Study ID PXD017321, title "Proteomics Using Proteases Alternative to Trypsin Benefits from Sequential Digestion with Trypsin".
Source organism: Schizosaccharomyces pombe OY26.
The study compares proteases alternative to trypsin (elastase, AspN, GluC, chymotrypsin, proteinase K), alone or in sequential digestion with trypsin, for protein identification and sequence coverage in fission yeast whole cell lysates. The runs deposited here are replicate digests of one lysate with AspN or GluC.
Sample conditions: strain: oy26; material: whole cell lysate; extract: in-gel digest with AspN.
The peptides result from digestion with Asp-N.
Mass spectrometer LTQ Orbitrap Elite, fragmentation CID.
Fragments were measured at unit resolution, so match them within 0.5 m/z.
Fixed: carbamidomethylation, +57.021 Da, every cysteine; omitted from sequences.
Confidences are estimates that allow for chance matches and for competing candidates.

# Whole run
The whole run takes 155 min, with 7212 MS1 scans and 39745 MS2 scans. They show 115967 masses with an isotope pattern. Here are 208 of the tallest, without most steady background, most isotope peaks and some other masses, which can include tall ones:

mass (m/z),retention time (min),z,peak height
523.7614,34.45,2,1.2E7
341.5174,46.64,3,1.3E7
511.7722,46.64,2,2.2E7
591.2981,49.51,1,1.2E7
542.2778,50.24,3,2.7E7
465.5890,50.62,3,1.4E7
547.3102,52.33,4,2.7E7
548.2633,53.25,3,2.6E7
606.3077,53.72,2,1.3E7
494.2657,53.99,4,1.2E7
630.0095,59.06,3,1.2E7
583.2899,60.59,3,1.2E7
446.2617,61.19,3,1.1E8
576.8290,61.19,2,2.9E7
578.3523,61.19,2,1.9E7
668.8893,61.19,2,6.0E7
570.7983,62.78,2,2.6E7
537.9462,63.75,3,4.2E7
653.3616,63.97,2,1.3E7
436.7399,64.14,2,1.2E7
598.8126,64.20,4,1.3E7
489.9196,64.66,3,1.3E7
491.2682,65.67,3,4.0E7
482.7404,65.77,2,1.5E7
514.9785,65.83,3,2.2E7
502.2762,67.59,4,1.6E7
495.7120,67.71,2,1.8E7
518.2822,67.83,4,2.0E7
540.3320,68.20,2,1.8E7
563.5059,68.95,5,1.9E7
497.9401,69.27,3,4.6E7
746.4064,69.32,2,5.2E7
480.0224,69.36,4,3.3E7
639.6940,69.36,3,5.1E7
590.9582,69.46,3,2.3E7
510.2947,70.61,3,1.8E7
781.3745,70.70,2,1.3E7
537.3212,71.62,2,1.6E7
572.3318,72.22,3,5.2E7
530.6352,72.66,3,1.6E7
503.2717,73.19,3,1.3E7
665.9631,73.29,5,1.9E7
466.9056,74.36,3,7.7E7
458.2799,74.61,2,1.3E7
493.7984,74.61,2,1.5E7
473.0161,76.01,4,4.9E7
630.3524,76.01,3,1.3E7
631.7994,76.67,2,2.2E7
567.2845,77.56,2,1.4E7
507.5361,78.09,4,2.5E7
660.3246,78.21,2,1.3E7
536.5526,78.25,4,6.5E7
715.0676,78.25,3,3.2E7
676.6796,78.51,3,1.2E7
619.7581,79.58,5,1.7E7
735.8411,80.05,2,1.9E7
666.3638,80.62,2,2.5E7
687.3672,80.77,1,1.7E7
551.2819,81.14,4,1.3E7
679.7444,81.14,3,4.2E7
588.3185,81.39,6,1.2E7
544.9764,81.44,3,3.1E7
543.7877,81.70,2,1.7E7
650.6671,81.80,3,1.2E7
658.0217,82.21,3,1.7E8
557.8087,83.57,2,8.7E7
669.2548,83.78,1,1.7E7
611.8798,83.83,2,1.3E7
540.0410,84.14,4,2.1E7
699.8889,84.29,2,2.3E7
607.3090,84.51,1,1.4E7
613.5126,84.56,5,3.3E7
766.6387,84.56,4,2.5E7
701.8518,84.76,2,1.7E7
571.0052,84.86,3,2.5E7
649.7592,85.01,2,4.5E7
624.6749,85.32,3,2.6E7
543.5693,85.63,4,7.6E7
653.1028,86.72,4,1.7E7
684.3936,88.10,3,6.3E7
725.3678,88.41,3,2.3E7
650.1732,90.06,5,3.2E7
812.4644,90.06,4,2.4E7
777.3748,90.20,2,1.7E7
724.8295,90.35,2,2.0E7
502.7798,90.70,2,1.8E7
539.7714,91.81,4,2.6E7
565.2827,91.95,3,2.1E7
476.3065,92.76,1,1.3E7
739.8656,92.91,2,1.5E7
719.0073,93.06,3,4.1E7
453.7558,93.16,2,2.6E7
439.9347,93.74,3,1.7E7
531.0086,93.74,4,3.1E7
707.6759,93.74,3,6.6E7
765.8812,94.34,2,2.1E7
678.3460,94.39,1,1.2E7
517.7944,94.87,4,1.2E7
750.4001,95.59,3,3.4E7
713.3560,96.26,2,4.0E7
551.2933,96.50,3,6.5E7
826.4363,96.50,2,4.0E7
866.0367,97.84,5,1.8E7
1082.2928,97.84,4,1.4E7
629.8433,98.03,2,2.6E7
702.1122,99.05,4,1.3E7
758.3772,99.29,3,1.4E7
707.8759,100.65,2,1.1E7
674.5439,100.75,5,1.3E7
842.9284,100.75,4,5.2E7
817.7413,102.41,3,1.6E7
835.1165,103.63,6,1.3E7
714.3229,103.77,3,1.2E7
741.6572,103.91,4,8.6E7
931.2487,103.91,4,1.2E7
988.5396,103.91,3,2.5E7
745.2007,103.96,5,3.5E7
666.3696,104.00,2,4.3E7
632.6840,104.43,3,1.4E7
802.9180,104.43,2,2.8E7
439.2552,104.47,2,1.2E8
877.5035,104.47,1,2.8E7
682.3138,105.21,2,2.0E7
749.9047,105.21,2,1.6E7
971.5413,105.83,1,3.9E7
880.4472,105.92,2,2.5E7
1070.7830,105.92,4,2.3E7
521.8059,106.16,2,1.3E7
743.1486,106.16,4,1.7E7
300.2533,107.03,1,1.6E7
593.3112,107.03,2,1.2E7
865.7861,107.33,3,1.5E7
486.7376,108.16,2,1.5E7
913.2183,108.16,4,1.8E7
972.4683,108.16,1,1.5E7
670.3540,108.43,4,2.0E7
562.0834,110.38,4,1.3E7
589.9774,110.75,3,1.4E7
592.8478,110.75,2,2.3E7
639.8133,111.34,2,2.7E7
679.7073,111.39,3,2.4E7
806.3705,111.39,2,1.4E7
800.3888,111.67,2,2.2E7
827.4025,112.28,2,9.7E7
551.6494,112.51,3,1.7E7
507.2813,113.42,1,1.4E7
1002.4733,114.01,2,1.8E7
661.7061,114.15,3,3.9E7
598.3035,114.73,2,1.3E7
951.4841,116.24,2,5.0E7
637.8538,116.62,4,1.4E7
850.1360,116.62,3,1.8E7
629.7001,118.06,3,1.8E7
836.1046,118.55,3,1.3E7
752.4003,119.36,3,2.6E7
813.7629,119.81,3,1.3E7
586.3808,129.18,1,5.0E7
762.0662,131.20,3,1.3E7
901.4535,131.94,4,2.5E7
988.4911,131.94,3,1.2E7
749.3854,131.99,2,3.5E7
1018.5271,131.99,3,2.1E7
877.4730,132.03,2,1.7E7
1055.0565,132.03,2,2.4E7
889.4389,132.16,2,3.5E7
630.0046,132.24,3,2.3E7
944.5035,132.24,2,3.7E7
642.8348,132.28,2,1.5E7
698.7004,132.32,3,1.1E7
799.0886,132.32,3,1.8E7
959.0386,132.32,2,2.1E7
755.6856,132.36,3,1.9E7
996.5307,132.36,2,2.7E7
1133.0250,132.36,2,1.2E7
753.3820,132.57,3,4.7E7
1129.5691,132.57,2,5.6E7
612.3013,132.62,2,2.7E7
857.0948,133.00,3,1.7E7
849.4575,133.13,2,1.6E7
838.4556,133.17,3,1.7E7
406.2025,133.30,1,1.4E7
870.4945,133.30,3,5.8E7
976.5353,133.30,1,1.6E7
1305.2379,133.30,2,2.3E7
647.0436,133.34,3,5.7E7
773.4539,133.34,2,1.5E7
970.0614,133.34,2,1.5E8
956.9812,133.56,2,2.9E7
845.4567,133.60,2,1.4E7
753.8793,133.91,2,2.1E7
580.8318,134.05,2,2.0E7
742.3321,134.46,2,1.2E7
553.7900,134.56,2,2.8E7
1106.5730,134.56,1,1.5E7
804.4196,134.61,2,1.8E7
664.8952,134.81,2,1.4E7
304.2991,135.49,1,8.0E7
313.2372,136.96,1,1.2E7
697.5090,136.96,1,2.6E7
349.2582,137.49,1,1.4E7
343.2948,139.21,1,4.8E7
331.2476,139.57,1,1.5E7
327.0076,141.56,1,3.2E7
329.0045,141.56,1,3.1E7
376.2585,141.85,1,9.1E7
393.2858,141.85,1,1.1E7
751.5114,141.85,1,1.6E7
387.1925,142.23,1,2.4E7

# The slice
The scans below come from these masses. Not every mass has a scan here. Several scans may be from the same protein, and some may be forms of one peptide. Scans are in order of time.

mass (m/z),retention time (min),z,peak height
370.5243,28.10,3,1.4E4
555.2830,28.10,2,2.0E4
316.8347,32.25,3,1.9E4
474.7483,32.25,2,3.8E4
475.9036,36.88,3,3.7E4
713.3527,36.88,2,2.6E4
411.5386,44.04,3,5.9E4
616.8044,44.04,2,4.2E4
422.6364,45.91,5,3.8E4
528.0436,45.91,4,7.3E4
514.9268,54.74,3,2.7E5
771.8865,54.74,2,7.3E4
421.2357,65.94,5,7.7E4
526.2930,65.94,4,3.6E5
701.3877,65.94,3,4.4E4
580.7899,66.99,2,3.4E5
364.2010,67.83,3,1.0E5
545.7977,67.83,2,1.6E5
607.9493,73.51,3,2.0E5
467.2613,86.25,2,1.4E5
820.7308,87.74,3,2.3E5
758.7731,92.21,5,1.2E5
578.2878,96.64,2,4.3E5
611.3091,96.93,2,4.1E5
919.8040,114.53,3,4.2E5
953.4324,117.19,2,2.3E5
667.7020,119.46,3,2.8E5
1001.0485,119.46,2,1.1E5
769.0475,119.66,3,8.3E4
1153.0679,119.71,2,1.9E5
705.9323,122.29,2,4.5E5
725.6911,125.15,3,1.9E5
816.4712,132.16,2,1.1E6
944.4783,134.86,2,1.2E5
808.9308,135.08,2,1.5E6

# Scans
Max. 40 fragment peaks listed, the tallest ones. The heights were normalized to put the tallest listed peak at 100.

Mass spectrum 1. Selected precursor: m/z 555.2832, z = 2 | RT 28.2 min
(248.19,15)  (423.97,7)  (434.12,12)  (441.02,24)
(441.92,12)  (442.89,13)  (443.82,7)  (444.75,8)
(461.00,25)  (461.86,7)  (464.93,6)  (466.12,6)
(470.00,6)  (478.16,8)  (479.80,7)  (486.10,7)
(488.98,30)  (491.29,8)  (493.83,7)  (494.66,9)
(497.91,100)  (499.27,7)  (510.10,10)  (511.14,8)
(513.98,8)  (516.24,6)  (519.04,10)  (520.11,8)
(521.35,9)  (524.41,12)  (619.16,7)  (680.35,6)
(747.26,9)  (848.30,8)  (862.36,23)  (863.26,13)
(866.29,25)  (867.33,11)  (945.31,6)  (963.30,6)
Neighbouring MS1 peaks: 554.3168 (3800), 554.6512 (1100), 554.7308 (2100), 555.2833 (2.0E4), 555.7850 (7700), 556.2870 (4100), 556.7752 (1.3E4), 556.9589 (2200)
Assignments: 248.19 y2 | 488.98 y8-H2O^2+ | 497.91 y8^2+ | 524.41 y4 | 680.35 y5 | 862.36 b7 | 863.26 b7 isotope | 866.29 y7 | 867.33 y7 isotope | 945.31 b8-H2O | 963.30 b8
Putative peptide: DKGERFETK - 0.99

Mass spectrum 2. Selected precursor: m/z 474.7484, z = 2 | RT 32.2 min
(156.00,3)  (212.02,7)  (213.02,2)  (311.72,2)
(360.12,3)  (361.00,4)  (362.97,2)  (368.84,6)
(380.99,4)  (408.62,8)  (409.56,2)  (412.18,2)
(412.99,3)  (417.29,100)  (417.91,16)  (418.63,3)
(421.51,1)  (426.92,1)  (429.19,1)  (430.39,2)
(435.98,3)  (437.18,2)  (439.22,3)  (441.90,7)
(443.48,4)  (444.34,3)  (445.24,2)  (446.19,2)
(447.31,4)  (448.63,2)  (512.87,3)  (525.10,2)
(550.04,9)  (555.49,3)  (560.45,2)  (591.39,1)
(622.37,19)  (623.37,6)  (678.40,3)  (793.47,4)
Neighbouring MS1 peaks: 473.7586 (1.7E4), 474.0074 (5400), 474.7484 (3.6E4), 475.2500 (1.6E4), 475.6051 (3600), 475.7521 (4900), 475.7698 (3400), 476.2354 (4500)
Assignments: 156.00 y1 | 368.84 y6^2+ | 417.29 y7^2+ | 622.37 y5 | 623.37 y5 isotope | 793.47 b7
Putative peptide: DPNPKQIH - 0.99

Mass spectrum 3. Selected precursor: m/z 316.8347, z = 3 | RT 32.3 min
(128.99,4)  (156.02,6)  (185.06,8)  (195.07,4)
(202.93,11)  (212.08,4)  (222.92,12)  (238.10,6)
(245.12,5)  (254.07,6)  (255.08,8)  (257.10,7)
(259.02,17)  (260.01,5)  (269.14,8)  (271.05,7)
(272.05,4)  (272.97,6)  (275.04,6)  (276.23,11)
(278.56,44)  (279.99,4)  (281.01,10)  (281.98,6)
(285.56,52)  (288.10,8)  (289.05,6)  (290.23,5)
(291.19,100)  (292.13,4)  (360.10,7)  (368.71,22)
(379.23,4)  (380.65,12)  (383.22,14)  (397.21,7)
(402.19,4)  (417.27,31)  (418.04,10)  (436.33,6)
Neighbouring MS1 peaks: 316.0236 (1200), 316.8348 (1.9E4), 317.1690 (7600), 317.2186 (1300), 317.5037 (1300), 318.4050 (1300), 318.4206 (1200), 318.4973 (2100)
The same neutral mass as scan 2, in a different charge state and at about the same time. Recurring here: that scan's y1, y6^2+ and y7^2+.
Assignments: 156.02 y1 | 269.14 y2 | 278.56 y7^3+ | 368.71 y6^2+ | 417.27 y7^2+
Putative peptide: DPNPKQIH - 0.99

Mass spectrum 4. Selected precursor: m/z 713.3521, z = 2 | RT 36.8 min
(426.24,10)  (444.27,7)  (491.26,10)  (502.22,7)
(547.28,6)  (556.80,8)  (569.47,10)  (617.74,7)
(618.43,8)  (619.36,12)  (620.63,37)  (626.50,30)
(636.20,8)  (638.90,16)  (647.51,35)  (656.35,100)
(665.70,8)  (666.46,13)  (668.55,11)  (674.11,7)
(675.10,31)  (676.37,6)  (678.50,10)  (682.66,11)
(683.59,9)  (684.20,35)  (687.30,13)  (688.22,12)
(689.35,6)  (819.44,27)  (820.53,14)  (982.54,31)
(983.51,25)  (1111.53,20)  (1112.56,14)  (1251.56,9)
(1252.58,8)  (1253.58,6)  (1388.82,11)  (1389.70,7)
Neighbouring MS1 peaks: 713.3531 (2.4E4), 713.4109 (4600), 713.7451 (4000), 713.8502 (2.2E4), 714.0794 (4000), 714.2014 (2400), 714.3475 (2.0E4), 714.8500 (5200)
Assignments: 426.24 b4-H2O | 444.27 b4 | 491.26 y4 | 547.28 y9-H2O^2+ | 619.36 y5 | 620.63 y10^2+ | 626.50 b11^2+ | 819.44 y7 | 820.53 y7 isotope | 982.54 y8 | 1111.53 y9 | 1112.56 y9 isotope | 1251.56 b11 | 1252.58 b11 isotope
Putative peptide: DAKEYISKNSDR - 0.99

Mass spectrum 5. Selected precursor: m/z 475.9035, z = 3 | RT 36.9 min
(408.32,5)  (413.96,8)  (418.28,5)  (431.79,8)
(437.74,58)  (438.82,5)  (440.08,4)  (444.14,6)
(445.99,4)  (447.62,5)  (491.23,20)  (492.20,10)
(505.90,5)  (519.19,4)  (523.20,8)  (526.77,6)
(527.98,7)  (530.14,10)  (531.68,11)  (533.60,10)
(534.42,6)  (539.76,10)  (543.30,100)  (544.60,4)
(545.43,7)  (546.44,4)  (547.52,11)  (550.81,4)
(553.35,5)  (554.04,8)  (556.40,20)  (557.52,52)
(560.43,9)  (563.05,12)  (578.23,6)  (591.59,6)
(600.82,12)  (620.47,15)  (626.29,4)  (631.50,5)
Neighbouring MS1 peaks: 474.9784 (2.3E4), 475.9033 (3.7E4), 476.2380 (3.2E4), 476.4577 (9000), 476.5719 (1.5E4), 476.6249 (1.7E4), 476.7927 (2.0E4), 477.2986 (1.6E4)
Same neutral mass as scan 4, at another charge and at about the same time. The peaks in common include scan 4's b4, y4 and y10^2+.
Assignments: 437.74 y11^3+ | 444.14 b4 | 491.23 y4 | 556.40 y9^2+ | 620.47 y10^2+
Putative peptide: DAKEYISKNSDR - 0.90

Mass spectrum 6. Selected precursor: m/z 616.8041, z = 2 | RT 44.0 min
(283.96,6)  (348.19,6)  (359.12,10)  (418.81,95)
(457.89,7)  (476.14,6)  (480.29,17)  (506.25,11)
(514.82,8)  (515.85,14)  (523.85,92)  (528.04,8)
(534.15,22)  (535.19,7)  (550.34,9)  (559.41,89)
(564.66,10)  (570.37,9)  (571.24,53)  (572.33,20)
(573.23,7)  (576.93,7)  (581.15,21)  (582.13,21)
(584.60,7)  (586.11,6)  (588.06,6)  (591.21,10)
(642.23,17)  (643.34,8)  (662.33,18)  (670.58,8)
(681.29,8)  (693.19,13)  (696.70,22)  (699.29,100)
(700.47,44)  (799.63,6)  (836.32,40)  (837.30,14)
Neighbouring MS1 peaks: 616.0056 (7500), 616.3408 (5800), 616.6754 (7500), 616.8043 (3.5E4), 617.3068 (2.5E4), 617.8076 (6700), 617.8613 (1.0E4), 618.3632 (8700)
Assignments: 283.96 b3 | 359.12 y3 | 418.81 y8^2+ | 506.25 a5 | 514.82 y10-H2O^2+ | 515.85 b10^2+ | 523.85 y10^2+ | 534.15 b5 | 535.19 b5 isotope | 550.34 y11-H2O^2+ | 559.41 y11^2+ | 571.24 y5 | 572.33 y5 isotope | 591.21 b6 | 642.23 y6 | 643.34 y6 isotope | 662.33 b7 | 681.29 y7-H2O | 699.29 y7 | 700.47 y7 isotope | 836.32 y8 | 837.30 y8 isotope
Putative peptide: DAPIHGAPDRPS - 0.99

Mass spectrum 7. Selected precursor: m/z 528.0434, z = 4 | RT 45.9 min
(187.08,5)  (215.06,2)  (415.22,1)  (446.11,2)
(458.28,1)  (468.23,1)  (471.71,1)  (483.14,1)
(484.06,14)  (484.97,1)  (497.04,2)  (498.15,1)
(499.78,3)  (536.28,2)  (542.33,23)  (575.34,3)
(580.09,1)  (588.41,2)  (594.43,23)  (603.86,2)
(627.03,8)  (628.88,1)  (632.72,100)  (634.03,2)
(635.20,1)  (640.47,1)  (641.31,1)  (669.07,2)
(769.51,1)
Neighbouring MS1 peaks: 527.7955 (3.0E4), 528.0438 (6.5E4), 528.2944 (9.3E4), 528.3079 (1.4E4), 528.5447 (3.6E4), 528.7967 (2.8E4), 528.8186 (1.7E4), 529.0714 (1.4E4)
Assignments: 187.08 a2 | 542.33 y13^3+ | 575.34 y14^3+ | 594.43 y15^3+ | 632.72 y16^3+
Putative peptide: DVDGVPTRPVSERELRKR - 0.90

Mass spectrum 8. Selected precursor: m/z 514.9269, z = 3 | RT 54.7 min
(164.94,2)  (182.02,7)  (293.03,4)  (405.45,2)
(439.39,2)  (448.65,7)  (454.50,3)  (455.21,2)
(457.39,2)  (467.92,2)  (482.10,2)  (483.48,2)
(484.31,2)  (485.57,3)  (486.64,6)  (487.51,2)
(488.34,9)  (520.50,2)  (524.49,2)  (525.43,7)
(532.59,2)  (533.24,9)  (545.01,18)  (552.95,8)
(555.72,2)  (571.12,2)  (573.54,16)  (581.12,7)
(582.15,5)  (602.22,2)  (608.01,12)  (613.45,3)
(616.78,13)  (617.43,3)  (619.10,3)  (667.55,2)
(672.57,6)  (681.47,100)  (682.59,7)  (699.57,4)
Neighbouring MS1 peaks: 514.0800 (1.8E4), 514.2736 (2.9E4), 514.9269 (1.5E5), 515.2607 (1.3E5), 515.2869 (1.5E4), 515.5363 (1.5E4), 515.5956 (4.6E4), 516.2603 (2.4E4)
Assignments: 182.02 y1 | 293.03 y2-H2O | 488.34 b8^2+ | 545.01 b9^2+ | 573.54 b10^2+ | 608.01 b11-H2O^2+ | 616.78 b11^2+ | 681.47 b12^2+ or y6
Putative peptide: DRHERAPLLGSEY - 0.99

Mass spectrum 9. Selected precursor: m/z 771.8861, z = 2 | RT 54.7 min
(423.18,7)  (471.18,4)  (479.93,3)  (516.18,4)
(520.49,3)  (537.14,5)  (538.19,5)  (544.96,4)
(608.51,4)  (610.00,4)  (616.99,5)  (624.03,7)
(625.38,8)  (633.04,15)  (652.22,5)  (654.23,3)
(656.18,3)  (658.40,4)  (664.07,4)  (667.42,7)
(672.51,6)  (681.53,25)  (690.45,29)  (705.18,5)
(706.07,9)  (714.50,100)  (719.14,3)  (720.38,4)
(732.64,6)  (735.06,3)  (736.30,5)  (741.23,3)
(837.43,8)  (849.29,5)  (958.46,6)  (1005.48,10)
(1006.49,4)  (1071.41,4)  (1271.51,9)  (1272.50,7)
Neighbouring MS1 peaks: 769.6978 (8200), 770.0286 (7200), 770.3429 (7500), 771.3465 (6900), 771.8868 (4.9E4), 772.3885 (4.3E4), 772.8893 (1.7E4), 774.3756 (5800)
Assignments: 538.19 b4 | 681.53 y6 or b12^2+ | 714.50 y12^2+ | 849.29 y8 | 958.46 b8-NH3 | 1005.48 y9 | 1006.49 y9 isotope | 1071.41 b9-NH3 | 1271.51 y11 | 1272.50 y11 isotope
Putative peptide: DRHERAPLLGSEY - 0.99

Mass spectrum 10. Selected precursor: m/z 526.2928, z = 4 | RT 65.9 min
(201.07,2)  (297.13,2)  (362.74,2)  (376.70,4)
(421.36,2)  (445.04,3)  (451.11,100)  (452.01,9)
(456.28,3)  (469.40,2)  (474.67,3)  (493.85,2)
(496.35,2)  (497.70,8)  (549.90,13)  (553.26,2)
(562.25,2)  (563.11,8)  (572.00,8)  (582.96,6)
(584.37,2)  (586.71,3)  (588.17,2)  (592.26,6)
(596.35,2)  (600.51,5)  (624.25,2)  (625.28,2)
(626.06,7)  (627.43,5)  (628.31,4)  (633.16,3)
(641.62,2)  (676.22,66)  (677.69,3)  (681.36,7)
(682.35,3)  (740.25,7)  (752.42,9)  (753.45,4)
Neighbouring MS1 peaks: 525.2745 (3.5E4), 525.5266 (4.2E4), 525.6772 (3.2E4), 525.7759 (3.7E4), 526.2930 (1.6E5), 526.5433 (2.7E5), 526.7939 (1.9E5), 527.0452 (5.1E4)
Assignments: 451.11 y12^3+ | 456.28 b4 | 549.90 y16^3+ | 563.11 y10^2+ | 624.25 b6 | 627.43 y11^2+ | 676.22 y12^2+ | 681.36 b7 | 682.35 b7 isotope | 752.42 b8 | 753.45 b8 isotope
Putative peptide: DIKVPAGAPEGYRIGFRGKA - 0.99

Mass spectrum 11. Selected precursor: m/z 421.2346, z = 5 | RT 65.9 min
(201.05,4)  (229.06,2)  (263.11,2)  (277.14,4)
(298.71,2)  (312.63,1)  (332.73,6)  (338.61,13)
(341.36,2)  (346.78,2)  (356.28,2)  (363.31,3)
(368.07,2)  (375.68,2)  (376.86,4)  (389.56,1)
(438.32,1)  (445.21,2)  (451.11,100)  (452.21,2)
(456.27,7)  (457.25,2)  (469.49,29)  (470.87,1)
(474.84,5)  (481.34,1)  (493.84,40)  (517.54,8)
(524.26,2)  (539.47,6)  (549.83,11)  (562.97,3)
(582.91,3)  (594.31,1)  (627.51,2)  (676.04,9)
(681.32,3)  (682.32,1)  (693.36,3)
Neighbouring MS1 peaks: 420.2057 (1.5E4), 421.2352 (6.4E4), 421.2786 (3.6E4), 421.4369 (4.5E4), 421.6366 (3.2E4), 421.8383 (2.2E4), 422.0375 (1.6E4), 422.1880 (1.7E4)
Same neutral mass as scan 10, at another charge and at about the same time. Recurring here: that scan's b4, b7, y10^2+, y11^2+, y12^2+, y12^3+ and y16^3+.
Assignments: 277.14 b5^2+ | 376.86 b8^2+ | 451.11 y12^3+ | 456.27 b4 | 457.25 b4 isotope | 493.84 y14^3+ | 549.83 y16^3+ | 562.97 y10^2+ | 627.51 y11^2+ | 676.04 y12^2+ | 681.32 b7 | 682.32 b7 isotope
Putative peptide: DIKVPAGAPEGYRIGFRGKA - 0.99

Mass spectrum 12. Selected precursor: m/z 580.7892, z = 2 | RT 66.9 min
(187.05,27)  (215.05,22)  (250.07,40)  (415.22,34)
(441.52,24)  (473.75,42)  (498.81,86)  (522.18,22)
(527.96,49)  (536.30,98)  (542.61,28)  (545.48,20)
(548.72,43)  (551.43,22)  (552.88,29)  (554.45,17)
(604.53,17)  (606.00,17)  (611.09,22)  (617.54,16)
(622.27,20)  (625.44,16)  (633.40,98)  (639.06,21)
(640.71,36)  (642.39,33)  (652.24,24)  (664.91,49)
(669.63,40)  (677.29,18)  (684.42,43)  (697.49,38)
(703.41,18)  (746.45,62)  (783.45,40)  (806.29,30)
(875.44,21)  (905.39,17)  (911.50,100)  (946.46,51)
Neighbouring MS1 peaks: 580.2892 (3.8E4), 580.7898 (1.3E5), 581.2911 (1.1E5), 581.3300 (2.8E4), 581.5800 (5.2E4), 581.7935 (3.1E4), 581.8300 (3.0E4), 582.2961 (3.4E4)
Assignments: 187.05 a2 | 215.05 b2 | 250.07 y2 | 415.22 b4 | 473.75 y8^2+ | 536.30 b9^2+ | 633.40 y5 | 684.42 b6 | 746.45 y6 | 783.45 b7 | 875.44 y7 | 911.50 b8 | 946.46 y8
Putative peptide: DVAEIRVQCA - 0.99

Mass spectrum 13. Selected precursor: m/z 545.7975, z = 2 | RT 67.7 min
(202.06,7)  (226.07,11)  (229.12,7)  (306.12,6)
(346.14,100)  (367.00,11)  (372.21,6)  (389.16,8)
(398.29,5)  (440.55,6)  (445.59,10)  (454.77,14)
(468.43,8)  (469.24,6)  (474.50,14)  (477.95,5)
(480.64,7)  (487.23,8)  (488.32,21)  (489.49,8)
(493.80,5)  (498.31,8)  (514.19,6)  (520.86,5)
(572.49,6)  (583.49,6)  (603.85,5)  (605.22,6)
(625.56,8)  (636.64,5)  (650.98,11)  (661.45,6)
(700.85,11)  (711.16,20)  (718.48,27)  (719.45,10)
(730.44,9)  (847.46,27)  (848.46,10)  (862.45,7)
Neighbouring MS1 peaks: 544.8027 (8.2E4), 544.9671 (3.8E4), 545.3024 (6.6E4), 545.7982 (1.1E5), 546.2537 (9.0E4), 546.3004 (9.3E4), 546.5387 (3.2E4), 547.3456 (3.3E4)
Assignments: 226.07 b2-H2O | 229.12 y2 | 488.32 y8^2+ | 498.31 y4 | 661.45 y5 | 718.48 y6 | 719.45 y6 isotope | 847.46 y7 | 848.46 y7 isotope | 862.45 b7
Putative peptide: DKEGYRLPL - 0.99

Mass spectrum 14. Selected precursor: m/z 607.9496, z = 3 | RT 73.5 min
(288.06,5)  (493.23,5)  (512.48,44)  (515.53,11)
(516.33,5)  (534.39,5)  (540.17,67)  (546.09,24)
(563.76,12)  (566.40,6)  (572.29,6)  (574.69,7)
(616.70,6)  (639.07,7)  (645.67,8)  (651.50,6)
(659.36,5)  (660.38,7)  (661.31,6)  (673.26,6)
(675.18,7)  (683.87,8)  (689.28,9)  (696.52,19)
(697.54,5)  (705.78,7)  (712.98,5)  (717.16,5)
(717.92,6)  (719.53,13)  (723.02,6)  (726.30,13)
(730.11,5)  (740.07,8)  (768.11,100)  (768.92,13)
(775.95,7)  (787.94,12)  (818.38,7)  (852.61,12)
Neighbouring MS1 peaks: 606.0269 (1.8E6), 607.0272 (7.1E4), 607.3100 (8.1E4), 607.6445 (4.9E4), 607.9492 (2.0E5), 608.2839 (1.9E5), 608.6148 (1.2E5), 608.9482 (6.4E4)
Assignments: 288.06 b3 | 493.23 b10^2+ | 512.48 y14^3+ | 540.17 y15-H2O^3+ | 546.09 y15^3+ | 683.87 y12^2+ | 719.53 y13^2+ | 768.11 y14^2+ | 818.38 y15^2+
Putative peptide: DATPASFSAHAANRFMQ - 0.90

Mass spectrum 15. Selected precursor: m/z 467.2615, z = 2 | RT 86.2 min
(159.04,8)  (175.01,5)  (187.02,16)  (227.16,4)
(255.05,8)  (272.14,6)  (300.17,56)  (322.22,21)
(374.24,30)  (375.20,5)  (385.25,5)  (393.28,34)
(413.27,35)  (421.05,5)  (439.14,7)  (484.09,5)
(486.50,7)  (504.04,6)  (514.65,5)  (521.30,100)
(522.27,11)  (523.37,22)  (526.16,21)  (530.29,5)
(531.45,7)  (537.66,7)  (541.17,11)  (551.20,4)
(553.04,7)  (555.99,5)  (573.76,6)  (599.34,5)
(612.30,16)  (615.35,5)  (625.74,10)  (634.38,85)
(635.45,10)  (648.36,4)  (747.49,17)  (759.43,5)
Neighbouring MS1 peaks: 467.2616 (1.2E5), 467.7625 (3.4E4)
Assignments: 159.04 a2 | 175.01 y1 | 187.02 b2 | 272.14 a3 | 300.17 b3 | 322.22 y2 | 374.24 y6^2+ | 385.25 a4 | 393.28 y3 | 413.27 b4 | 521.30 y4 | 522.27 y4 isotope | 523.37 b5-H2O | 541.17 b5 | 612.30 b6 | 634.38 y5 | 635.45 y5 isotope | 747.49 y6 | 759.43 b7
Putative peptide: DALLQAFR - 0.99

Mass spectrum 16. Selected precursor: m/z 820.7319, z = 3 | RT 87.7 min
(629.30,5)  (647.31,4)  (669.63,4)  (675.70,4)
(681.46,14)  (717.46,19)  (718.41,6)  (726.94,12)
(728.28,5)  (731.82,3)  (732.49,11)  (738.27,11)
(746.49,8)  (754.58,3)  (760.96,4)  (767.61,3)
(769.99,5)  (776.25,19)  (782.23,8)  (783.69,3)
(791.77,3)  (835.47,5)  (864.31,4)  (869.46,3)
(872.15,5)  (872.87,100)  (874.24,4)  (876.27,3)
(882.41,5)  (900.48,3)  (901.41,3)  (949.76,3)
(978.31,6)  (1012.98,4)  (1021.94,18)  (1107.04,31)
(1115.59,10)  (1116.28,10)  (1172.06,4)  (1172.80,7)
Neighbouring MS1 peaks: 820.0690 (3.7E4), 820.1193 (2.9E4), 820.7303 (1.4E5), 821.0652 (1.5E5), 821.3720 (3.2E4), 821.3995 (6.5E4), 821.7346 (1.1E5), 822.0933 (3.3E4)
Assignments: 681.46 b18^3+ | 717.46 y8 | 726.94 b12^2+ | 872.87 b14^2+ | 1021.94 b18^2+ | 1115.59 b20^2+ | 1172.06 b21^2+
Putative peptide: DTNERFYVRGVDYQPGGSSTLV - 0.99

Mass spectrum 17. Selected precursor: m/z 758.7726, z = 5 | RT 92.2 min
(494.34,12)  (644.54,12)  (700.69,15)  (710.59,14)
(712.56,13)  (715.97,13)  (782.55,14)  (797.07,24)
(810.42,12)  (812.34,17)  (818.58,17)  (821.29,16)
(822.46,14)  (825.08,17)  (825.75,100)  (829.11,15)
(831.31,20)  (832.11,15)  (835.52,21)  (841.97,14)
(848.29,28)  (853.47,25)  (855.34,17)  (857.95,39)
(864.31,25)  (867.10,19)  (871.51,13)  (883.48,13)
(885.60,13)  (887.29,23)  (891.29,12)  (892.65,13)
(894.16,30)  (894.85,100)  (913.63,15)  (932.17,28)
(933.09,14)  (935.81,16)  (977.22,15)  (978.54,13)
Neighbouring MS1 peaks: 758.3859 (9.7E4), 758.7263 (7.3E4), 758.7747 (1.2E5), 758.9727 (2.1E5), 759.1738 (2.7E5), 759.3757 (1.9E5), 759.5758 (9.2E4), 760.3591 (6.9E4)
Assignments: no ion series assigned
Putative peptide: unassigned

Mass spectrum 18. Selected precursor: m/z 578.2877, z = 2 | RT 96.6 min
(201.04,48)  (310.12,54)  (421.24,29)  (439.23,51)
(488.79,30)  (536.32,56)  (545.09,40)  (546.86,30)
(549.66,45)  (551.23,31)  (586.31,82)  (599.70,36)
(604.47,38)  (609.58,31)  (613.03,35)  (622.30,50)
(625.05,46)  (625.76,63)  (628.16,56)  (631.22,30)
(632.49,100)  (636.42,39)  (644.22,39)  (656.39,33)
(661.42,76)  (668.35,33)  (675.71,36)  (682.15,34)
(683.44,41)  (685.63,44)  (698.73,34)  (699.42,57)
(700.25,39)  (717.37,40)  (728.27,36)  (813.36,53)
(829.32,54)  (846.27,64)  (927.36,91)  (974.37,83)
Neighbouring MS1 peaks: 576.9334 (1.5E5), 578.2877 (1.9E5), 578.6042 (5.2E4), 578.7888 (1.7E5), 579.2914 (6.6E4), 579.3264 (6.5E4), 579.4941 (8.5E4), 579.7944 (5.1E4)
Assignments: 201.04 a2 | 310.12 y2 | 421.24 y3-H2O | 439.23 y3 | 586.31 y4 | 699.42 y5 | 717.37 b6 | 813.36 y6 | 846.27 b7 | 927.36 y7 | 974.37 b8
Putative peptide: DLNNLFEKY - 0.99

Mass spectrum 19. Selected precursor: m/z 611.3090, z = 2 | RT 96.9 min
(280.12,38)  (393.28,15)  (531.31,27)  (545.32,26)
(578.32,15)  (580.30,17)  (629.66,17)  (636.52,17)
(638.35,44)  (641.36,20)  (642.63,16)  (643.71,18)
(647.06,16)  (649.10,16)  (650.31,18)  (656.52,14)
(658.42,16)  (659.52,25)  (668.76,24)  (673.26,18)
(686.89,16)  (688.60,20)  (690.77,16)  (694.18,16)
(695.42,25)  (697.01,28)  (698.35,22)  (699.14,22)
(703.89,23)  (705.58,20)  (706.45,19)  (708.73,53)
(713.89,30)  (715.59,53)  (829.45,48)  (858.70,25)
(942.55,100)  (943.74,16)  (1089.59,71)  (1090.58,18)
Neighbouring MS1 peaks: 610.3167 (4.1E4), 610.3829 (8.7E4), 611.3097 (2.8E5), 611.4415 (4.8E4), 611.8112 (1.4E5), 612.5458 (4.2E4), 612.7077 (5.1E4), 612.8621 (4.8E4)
Assignments: 280.12 y2 | 393.28 y3 | 698.35 b6-H2O | 829.45 b7 | 942.55 b8 | 943.74 b8 isotope | 1089.59 b9 | 1090.58 b9 isotope
Putative peptide: DEIDRSLLFN - 0.90

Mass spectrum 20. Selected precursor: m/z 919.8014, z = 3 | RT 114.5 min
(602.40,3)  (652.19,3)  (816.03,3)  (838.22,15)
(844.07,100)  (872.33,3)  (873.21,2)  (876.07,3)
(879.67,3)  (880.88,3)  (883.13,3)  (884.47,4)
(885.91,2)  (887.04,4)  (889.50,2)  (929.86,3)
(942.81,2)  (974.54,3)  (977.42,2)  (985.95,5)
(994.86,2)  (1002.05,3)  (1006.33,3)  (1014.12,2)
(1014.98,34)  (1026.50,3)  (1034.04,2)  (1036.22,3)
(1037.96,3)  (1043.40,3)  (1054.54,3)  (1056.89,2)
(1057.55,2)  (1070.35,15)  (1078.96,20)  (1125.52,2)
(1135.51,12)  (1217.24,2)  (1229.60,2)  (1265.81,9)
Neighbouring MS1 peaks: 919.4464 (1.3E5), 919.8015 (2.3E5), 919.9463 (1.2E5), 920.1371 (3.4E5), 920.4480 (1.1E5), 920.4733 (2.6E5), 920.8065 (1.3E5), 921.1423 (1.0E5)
Assignments: 602.40 b5 | 816.03 y14^2+ | 838.22 y22-H2O^3+ or y22-NH3^3+ | 844.07 y22^3+ | 884.47 y8 | 1014.98 y18^2+ | 1078.96 y19^2+ | 1135.51 y20^2+
Putative peptide: DLPYLQGLNINTIRVYQVDNSANH - 0.90

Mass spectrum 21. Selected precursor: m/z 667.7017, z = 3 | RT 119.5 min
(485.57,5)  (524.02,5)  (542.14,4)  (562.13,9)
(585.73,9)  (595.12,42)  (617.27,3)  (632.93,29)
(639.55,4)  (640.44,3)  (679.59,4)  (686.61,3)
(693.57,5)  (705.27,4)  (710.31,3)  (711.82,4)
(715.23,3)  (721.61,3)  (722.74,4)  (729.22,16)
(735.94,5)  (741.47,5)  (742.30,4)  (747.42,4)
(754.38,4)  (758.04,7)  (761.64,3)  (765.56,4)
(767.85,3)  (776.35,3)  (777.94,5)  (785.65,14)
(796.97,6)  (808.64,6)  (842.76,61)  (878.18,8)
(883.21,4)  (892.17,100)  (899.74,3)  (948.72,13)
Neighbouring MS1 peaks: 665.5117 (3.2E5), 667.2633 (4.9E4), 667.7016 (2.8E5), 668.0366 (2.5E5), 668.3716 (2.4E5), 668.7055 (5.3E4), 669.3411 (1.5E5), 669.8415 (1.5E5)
Assignments: 562.13 b5 or b14^3+ | 585.73 y15-H2O^3+ | 595.12 b15^3+ | 632.93 b16^3+ | 729.22 b12^2+ | 785.65 b13^2+ | 842.76 b14^2+ | 892.17 b15^2+ | 948.72 b16^2+
Putative peptide: DIYVARHNIFNLINVLS - 0.99

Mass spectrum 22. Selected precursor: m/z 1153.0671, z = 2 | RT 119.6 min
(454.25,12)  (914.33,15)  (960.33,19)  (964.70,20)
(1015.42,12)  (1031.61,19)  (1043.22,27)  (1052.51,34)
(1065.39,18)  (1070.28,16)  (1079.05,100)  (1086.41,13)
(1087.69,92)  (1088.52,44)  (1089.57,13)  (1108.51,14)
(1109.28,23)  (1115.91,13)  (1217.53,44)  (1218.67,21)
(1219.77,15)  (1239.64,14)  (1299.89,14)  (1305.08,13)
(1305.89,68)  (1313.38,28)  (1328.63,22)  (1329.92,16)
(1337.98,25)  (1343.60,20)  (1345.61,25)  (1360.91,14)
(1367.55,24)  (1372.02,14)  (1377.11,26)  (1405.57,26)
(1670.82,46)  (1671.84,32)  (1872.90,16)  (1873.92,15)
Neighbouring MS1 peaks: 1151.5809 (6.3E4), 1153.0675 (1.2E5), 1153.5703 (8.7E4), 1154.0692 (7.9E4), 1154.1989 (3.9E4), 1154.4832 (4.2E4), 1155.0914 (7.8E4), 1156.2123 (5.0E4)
Assignments: 960.33 b8 | 1070.28 b9-H2O | 1087.69 b19^2+ | 1217.53 y11 | 1218.67 y11 isotope | 1328.63 y12-NH3 | 1345.61 y12 | 1670.82 y15 | 1671.84 y15 isotope | 1872.90 b16 | 1873.92 b16 isotope
Putative peptide: DIDYQPEVQPKLSEMVETAL - 0.90

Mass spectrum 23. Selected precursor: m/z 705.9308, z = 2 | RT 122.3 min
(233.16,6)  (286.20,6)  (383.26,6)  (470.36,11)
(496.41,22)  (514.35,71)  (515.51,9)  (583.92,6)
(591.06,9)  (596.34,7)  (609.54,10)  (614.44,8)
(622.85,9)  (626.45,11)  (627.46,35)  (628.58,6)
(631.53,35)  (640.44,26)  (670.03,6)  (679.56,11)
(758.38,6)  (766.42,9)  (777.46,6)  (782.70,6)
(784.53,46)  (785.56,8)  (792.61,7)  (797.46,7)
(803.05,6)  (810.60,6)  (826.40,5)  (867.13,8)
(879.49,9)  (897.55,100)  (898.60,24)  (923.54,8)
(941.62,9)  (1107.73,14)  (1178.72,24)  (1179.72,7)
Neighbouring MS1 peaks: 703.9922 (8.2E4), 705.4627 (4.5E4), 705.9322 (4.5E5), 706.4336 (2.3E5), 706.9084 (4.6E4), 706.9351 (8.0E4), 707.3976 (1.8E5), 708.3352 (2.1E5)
Assignments: 233.16 y2 | 286.20 y3-H2O | 470.36 b4 | 496.41 y5-H2O | 514.35 y5 | 515.51 y5 isotope | 596.34 b6-H2O | 609.54 y6-H2O | 614.44 b6 | 627.46 y6 | 628.58 y6 isotope | 631.53 b13-H2O^2+ | 640.44 b13^2+ | 766.42 b8-H2O | 784.53 b8 | 785.56 b8 isotope | 797.46 y8 | 879.49 b9-H2O | 897.55 b9 | 898.60 b9 isotope | 923.54 y10-H2O | 941.62 y10 | 1107.73 b11 | 1178.72 b12 | 1179.72 b12 isotope
Putative peptide: DKLLGSAVLPLATL - 0.99

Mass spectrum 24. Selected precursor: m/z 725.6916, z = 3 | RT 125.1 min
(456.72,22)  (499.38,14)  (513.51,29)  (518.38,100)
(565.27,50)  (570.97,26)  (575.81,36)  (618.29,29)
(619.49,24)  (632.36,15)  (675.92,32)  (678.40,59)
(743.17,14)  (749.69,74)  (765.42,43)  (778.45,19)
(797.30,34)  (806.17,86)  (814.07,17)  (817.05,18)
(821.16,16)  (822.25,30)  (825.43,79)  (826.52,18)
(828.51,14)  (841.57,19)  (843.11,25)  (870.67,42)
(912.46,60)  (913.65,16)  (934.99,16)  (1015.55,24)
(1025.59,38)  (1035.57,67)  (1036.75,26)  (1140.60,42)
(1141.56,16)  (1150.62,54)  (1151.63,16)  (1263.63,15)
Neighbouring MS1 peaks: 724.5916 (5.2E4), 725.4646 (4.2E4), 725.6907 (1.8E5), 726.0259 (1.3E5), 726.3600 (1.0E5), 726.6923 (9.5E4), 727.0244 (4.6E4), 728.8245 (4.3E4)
Assignments: 456.72 b7^2+ | 513.51 b8^2+ | 518.38 y8^2+ | 565.27 y4 | 570.97 b9^2+ | 575.81 y9^2+ | 618.29 b5 | 632.36 y10^2+ | 675.92 b11^2+ | 678.40 y5 | 749.69 b12^2+ | 765.42 b6 | 806.17 b13^2+ | 825.43 y6 | 826.52 y6 isotope | 870.67 b14^2+ | 912.46 b7 | 913.65 b7 isotope | 934.99 b15^2+ | 1025.59 b8 | 1035.57 y8 | 1036.75 y8 isotope | 1140.60 b9 | 1141.56 b9 isotope | 1150.62 y9 | 1151.63 y9 isotope | 1263.63 y10
Putative peptide: DRFAQFFIDPLFLEECK - 0.99

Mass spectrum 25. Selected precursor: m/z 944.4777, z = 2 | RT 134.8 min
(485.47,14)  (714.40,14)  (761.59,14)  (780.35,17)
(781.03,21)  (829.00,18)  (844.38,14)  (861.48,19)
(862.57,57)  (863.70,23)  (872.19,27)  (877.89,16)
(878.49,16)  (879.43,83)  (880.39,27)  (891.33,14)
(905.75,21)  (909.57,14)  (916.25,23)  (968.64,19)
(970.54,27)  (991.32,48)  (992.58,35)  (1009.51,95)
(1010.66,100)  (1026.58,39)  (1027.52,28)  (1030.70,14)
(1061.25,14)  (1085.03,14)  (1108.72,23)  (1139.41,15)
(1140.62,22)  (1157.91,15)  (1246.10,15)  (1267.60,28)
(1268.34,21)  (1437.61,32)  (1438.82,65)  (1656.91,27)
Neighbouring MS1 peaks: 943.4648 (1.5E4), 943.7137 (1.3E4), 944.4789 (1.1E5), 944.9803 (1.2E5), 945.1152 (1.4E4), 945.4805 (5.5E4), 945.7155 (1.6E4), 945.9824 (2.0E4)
Assignments: 780.35 b8 | 861.48 b9-H2O | 862.57 y8 | 863.70 y8 isotope | 879.43 b9 | 880.39 b9 isotope | 992.58 y9-NH3 | 1009.51 y9 | 1026.58 b10 | 1027.52 b10 isotope | 1108.72 y10 | 1267.60 b12 | 1437.61 b14
Putative peptide: DAASSYNAVFLQGIFATI - 0.90

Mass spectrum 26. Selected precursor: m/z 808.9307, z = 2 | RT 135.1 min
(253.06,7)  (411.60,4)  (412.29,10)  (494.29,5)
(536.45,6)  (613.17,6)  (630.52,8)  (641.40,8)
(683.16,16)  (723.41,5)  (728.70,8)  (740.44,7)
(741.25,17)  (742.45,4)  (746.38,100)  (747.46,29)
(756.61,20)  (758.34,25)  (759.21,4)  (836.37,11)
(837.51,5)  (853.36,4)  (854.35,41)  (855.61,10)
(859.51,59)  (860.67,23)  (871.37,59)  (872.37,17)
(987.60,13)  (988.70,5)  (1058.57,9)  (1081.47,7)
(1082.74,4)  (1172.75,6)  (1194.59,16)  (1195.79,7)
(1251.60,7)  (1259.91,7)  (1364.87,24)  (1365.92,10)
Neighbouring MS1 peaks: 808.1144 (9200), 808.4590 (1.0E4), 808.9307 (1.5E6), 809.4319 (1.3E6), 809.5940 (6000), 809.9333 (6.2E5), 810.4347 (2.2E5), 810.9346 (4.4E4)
Assignments: 253.06 y2 | 536.45 y5 | 613.17 b6-NH3 | 741.25 b7-NH3 | 742.45 b7-NH3 isotope | 746.38 y7 | 747.46 y7 isotope | 758.34 b7 | 759.21 b7 isotope | 853.36 b8-H2O | 854.35 b8-NH3 | 859.51 y8 | 860.67 y8 isotope | 871.37 b8 | 872.37 b8 isotope | 987.60 y9 | 988.70 y9 isotope | 1058.57 y10 | 1081.47 b10 | 1172.75 y11 | 1194.59 b11 | 1195.79 b11 isotope | 1251.60 b12 | 1364.87 b13 | 1365.92 b13 isotope
Putative peptide: DELSNAQLPLLGLFS - 0.99

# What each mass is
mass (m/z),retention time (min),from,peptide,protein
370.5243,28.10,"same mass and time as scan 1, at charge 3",DKGERFETK,pdc1
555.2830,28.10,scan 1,DKGERFETK,pdc1
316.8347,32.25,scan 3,DPNPKQIH,SPBC14F5.13c
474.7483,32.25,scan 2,DPNPKQIH,SPBC14F5.13c
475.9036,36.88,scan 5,DAKEYISKNSDR,gas5
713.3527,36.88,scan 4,DAKEYISKNSDR,gas5
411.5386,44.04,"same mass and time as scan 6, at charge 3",DAPIHGAPDRPS,SPBC14F5.13c
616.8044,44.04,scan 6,DAPIHGAPDRPS,SPBC14F5.13c
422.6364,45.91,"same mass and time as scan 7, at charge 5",DVDGVPTRPVSERELRKR,SPAPYUK71.03c
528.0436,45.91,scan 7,DVDGVPTRPVSERELRKR,SPAPYUK71.03c
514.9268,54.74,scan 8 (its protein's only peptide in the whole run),DRHERAPLLGSEY,vcx1 (rests on one peptide)
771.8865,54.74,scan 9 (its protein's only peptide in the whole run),DRHERAPLLGSEY,vcx1 (rests on one peptide)
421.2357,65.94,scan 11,DIKVPAGAPEGYRIGFRGKA,spj1
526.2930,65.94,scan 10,DIKVPAGAPEGYRIGFRGKA,spj1
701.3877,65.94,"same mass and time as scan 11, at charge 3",DIKVPAGAPEGYRIGFRGKA,spj1
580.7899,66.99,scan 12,DVAEIRVQCA,gas5
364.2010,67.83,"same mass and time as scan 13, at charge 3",DKEGYRLPL,SPBC14F5.13c
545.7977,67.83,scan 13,DKEGYRLPL,SPBC14F5.13c
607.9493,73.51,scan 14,DATPASFSAHAANRFMQ,SPBC14F5.13c
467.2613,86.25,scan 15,DALLQAFR,pdc1
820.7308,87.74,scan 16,DTNERFYVRGVDYQPGGSSTLV,gas5
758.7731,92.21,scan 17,no label,-
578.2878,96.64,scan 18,DLNNLFEKY,spj1
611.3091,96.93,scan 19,DEIDRSLLFN,mug138
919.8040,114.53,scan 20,DLPYLQGLNINTIRVYQVDNSANH,gas5
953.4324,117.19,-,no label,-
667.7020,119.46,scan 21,DIYVARHNIFNLINVLS,SPBC14F5.13c
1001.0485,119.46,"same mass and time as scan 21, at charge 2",DIYVARHNIFNLINVLS,SPBC14F5.13c
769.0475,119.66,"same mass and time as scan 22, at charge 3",DIDYQPEVQPKLSEMVETAL,SPBC14F5.13c
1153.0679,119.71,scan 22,DIDYQPEVQPKLSEMVETAL,SPBC14F5.13c
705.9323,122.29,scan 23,DKLLGSAVLPLATL,SPAPYUK71.03c
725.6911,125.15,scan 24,DRFAQFFIDPLFLEECK,mug138
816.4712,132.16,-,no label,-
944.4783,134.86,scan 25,DAASSYNAVFLQGIFATI,gas5
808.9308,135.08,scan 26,DELSNAQLPLLGLFS,SPBC14F5.13c

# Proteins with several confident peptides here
- Scans 1 and 15: 2 peptides of Enhancer of mRNA-decapping protein 4-like protein pdc1 (pdc1, O13892). These scans cover residues 86-93 and 695-703 of its 1076 residues.
- Scans 2, 3, 6, 13, 14, 21, 22 and 26: 7 peptides of Alkaline phosphatase (SPBC14F5.13c, O60109). These scans cover residues 87-95, 166-182, 246-260, 267-286, 416-440 and 503-514 of its 532 residues.
- Scans 4, 5, 12, 16, 20 and 25: 5 peptides of 1,3-beta-glucanosyltransferase gas5 (gas5, O13692). These scans cover residues 40-61, 73-96, 125-142, 179-190 and 200-209 of its 510 residues.
- Scans 7 and 23: 2 peptides of Uncharacterized protein PYUK71.03c (SPAPYUK71.03c, Q9UT00). These scans cover residues 94-111 and 511-524 of its 1225 residues.
- Scans 10, 11 and 18: 2 peptides of DnaJ-related protein spj1 (spj1, O94625). These scans cover residues 229-248 and 366-374 of its 381 residues.
- Scans 19 and 24: 2 peptides of Putative zinc protease mug138 (mug138, O14077). These scans cover residues 123-139 and 960-969 of its 969 residues.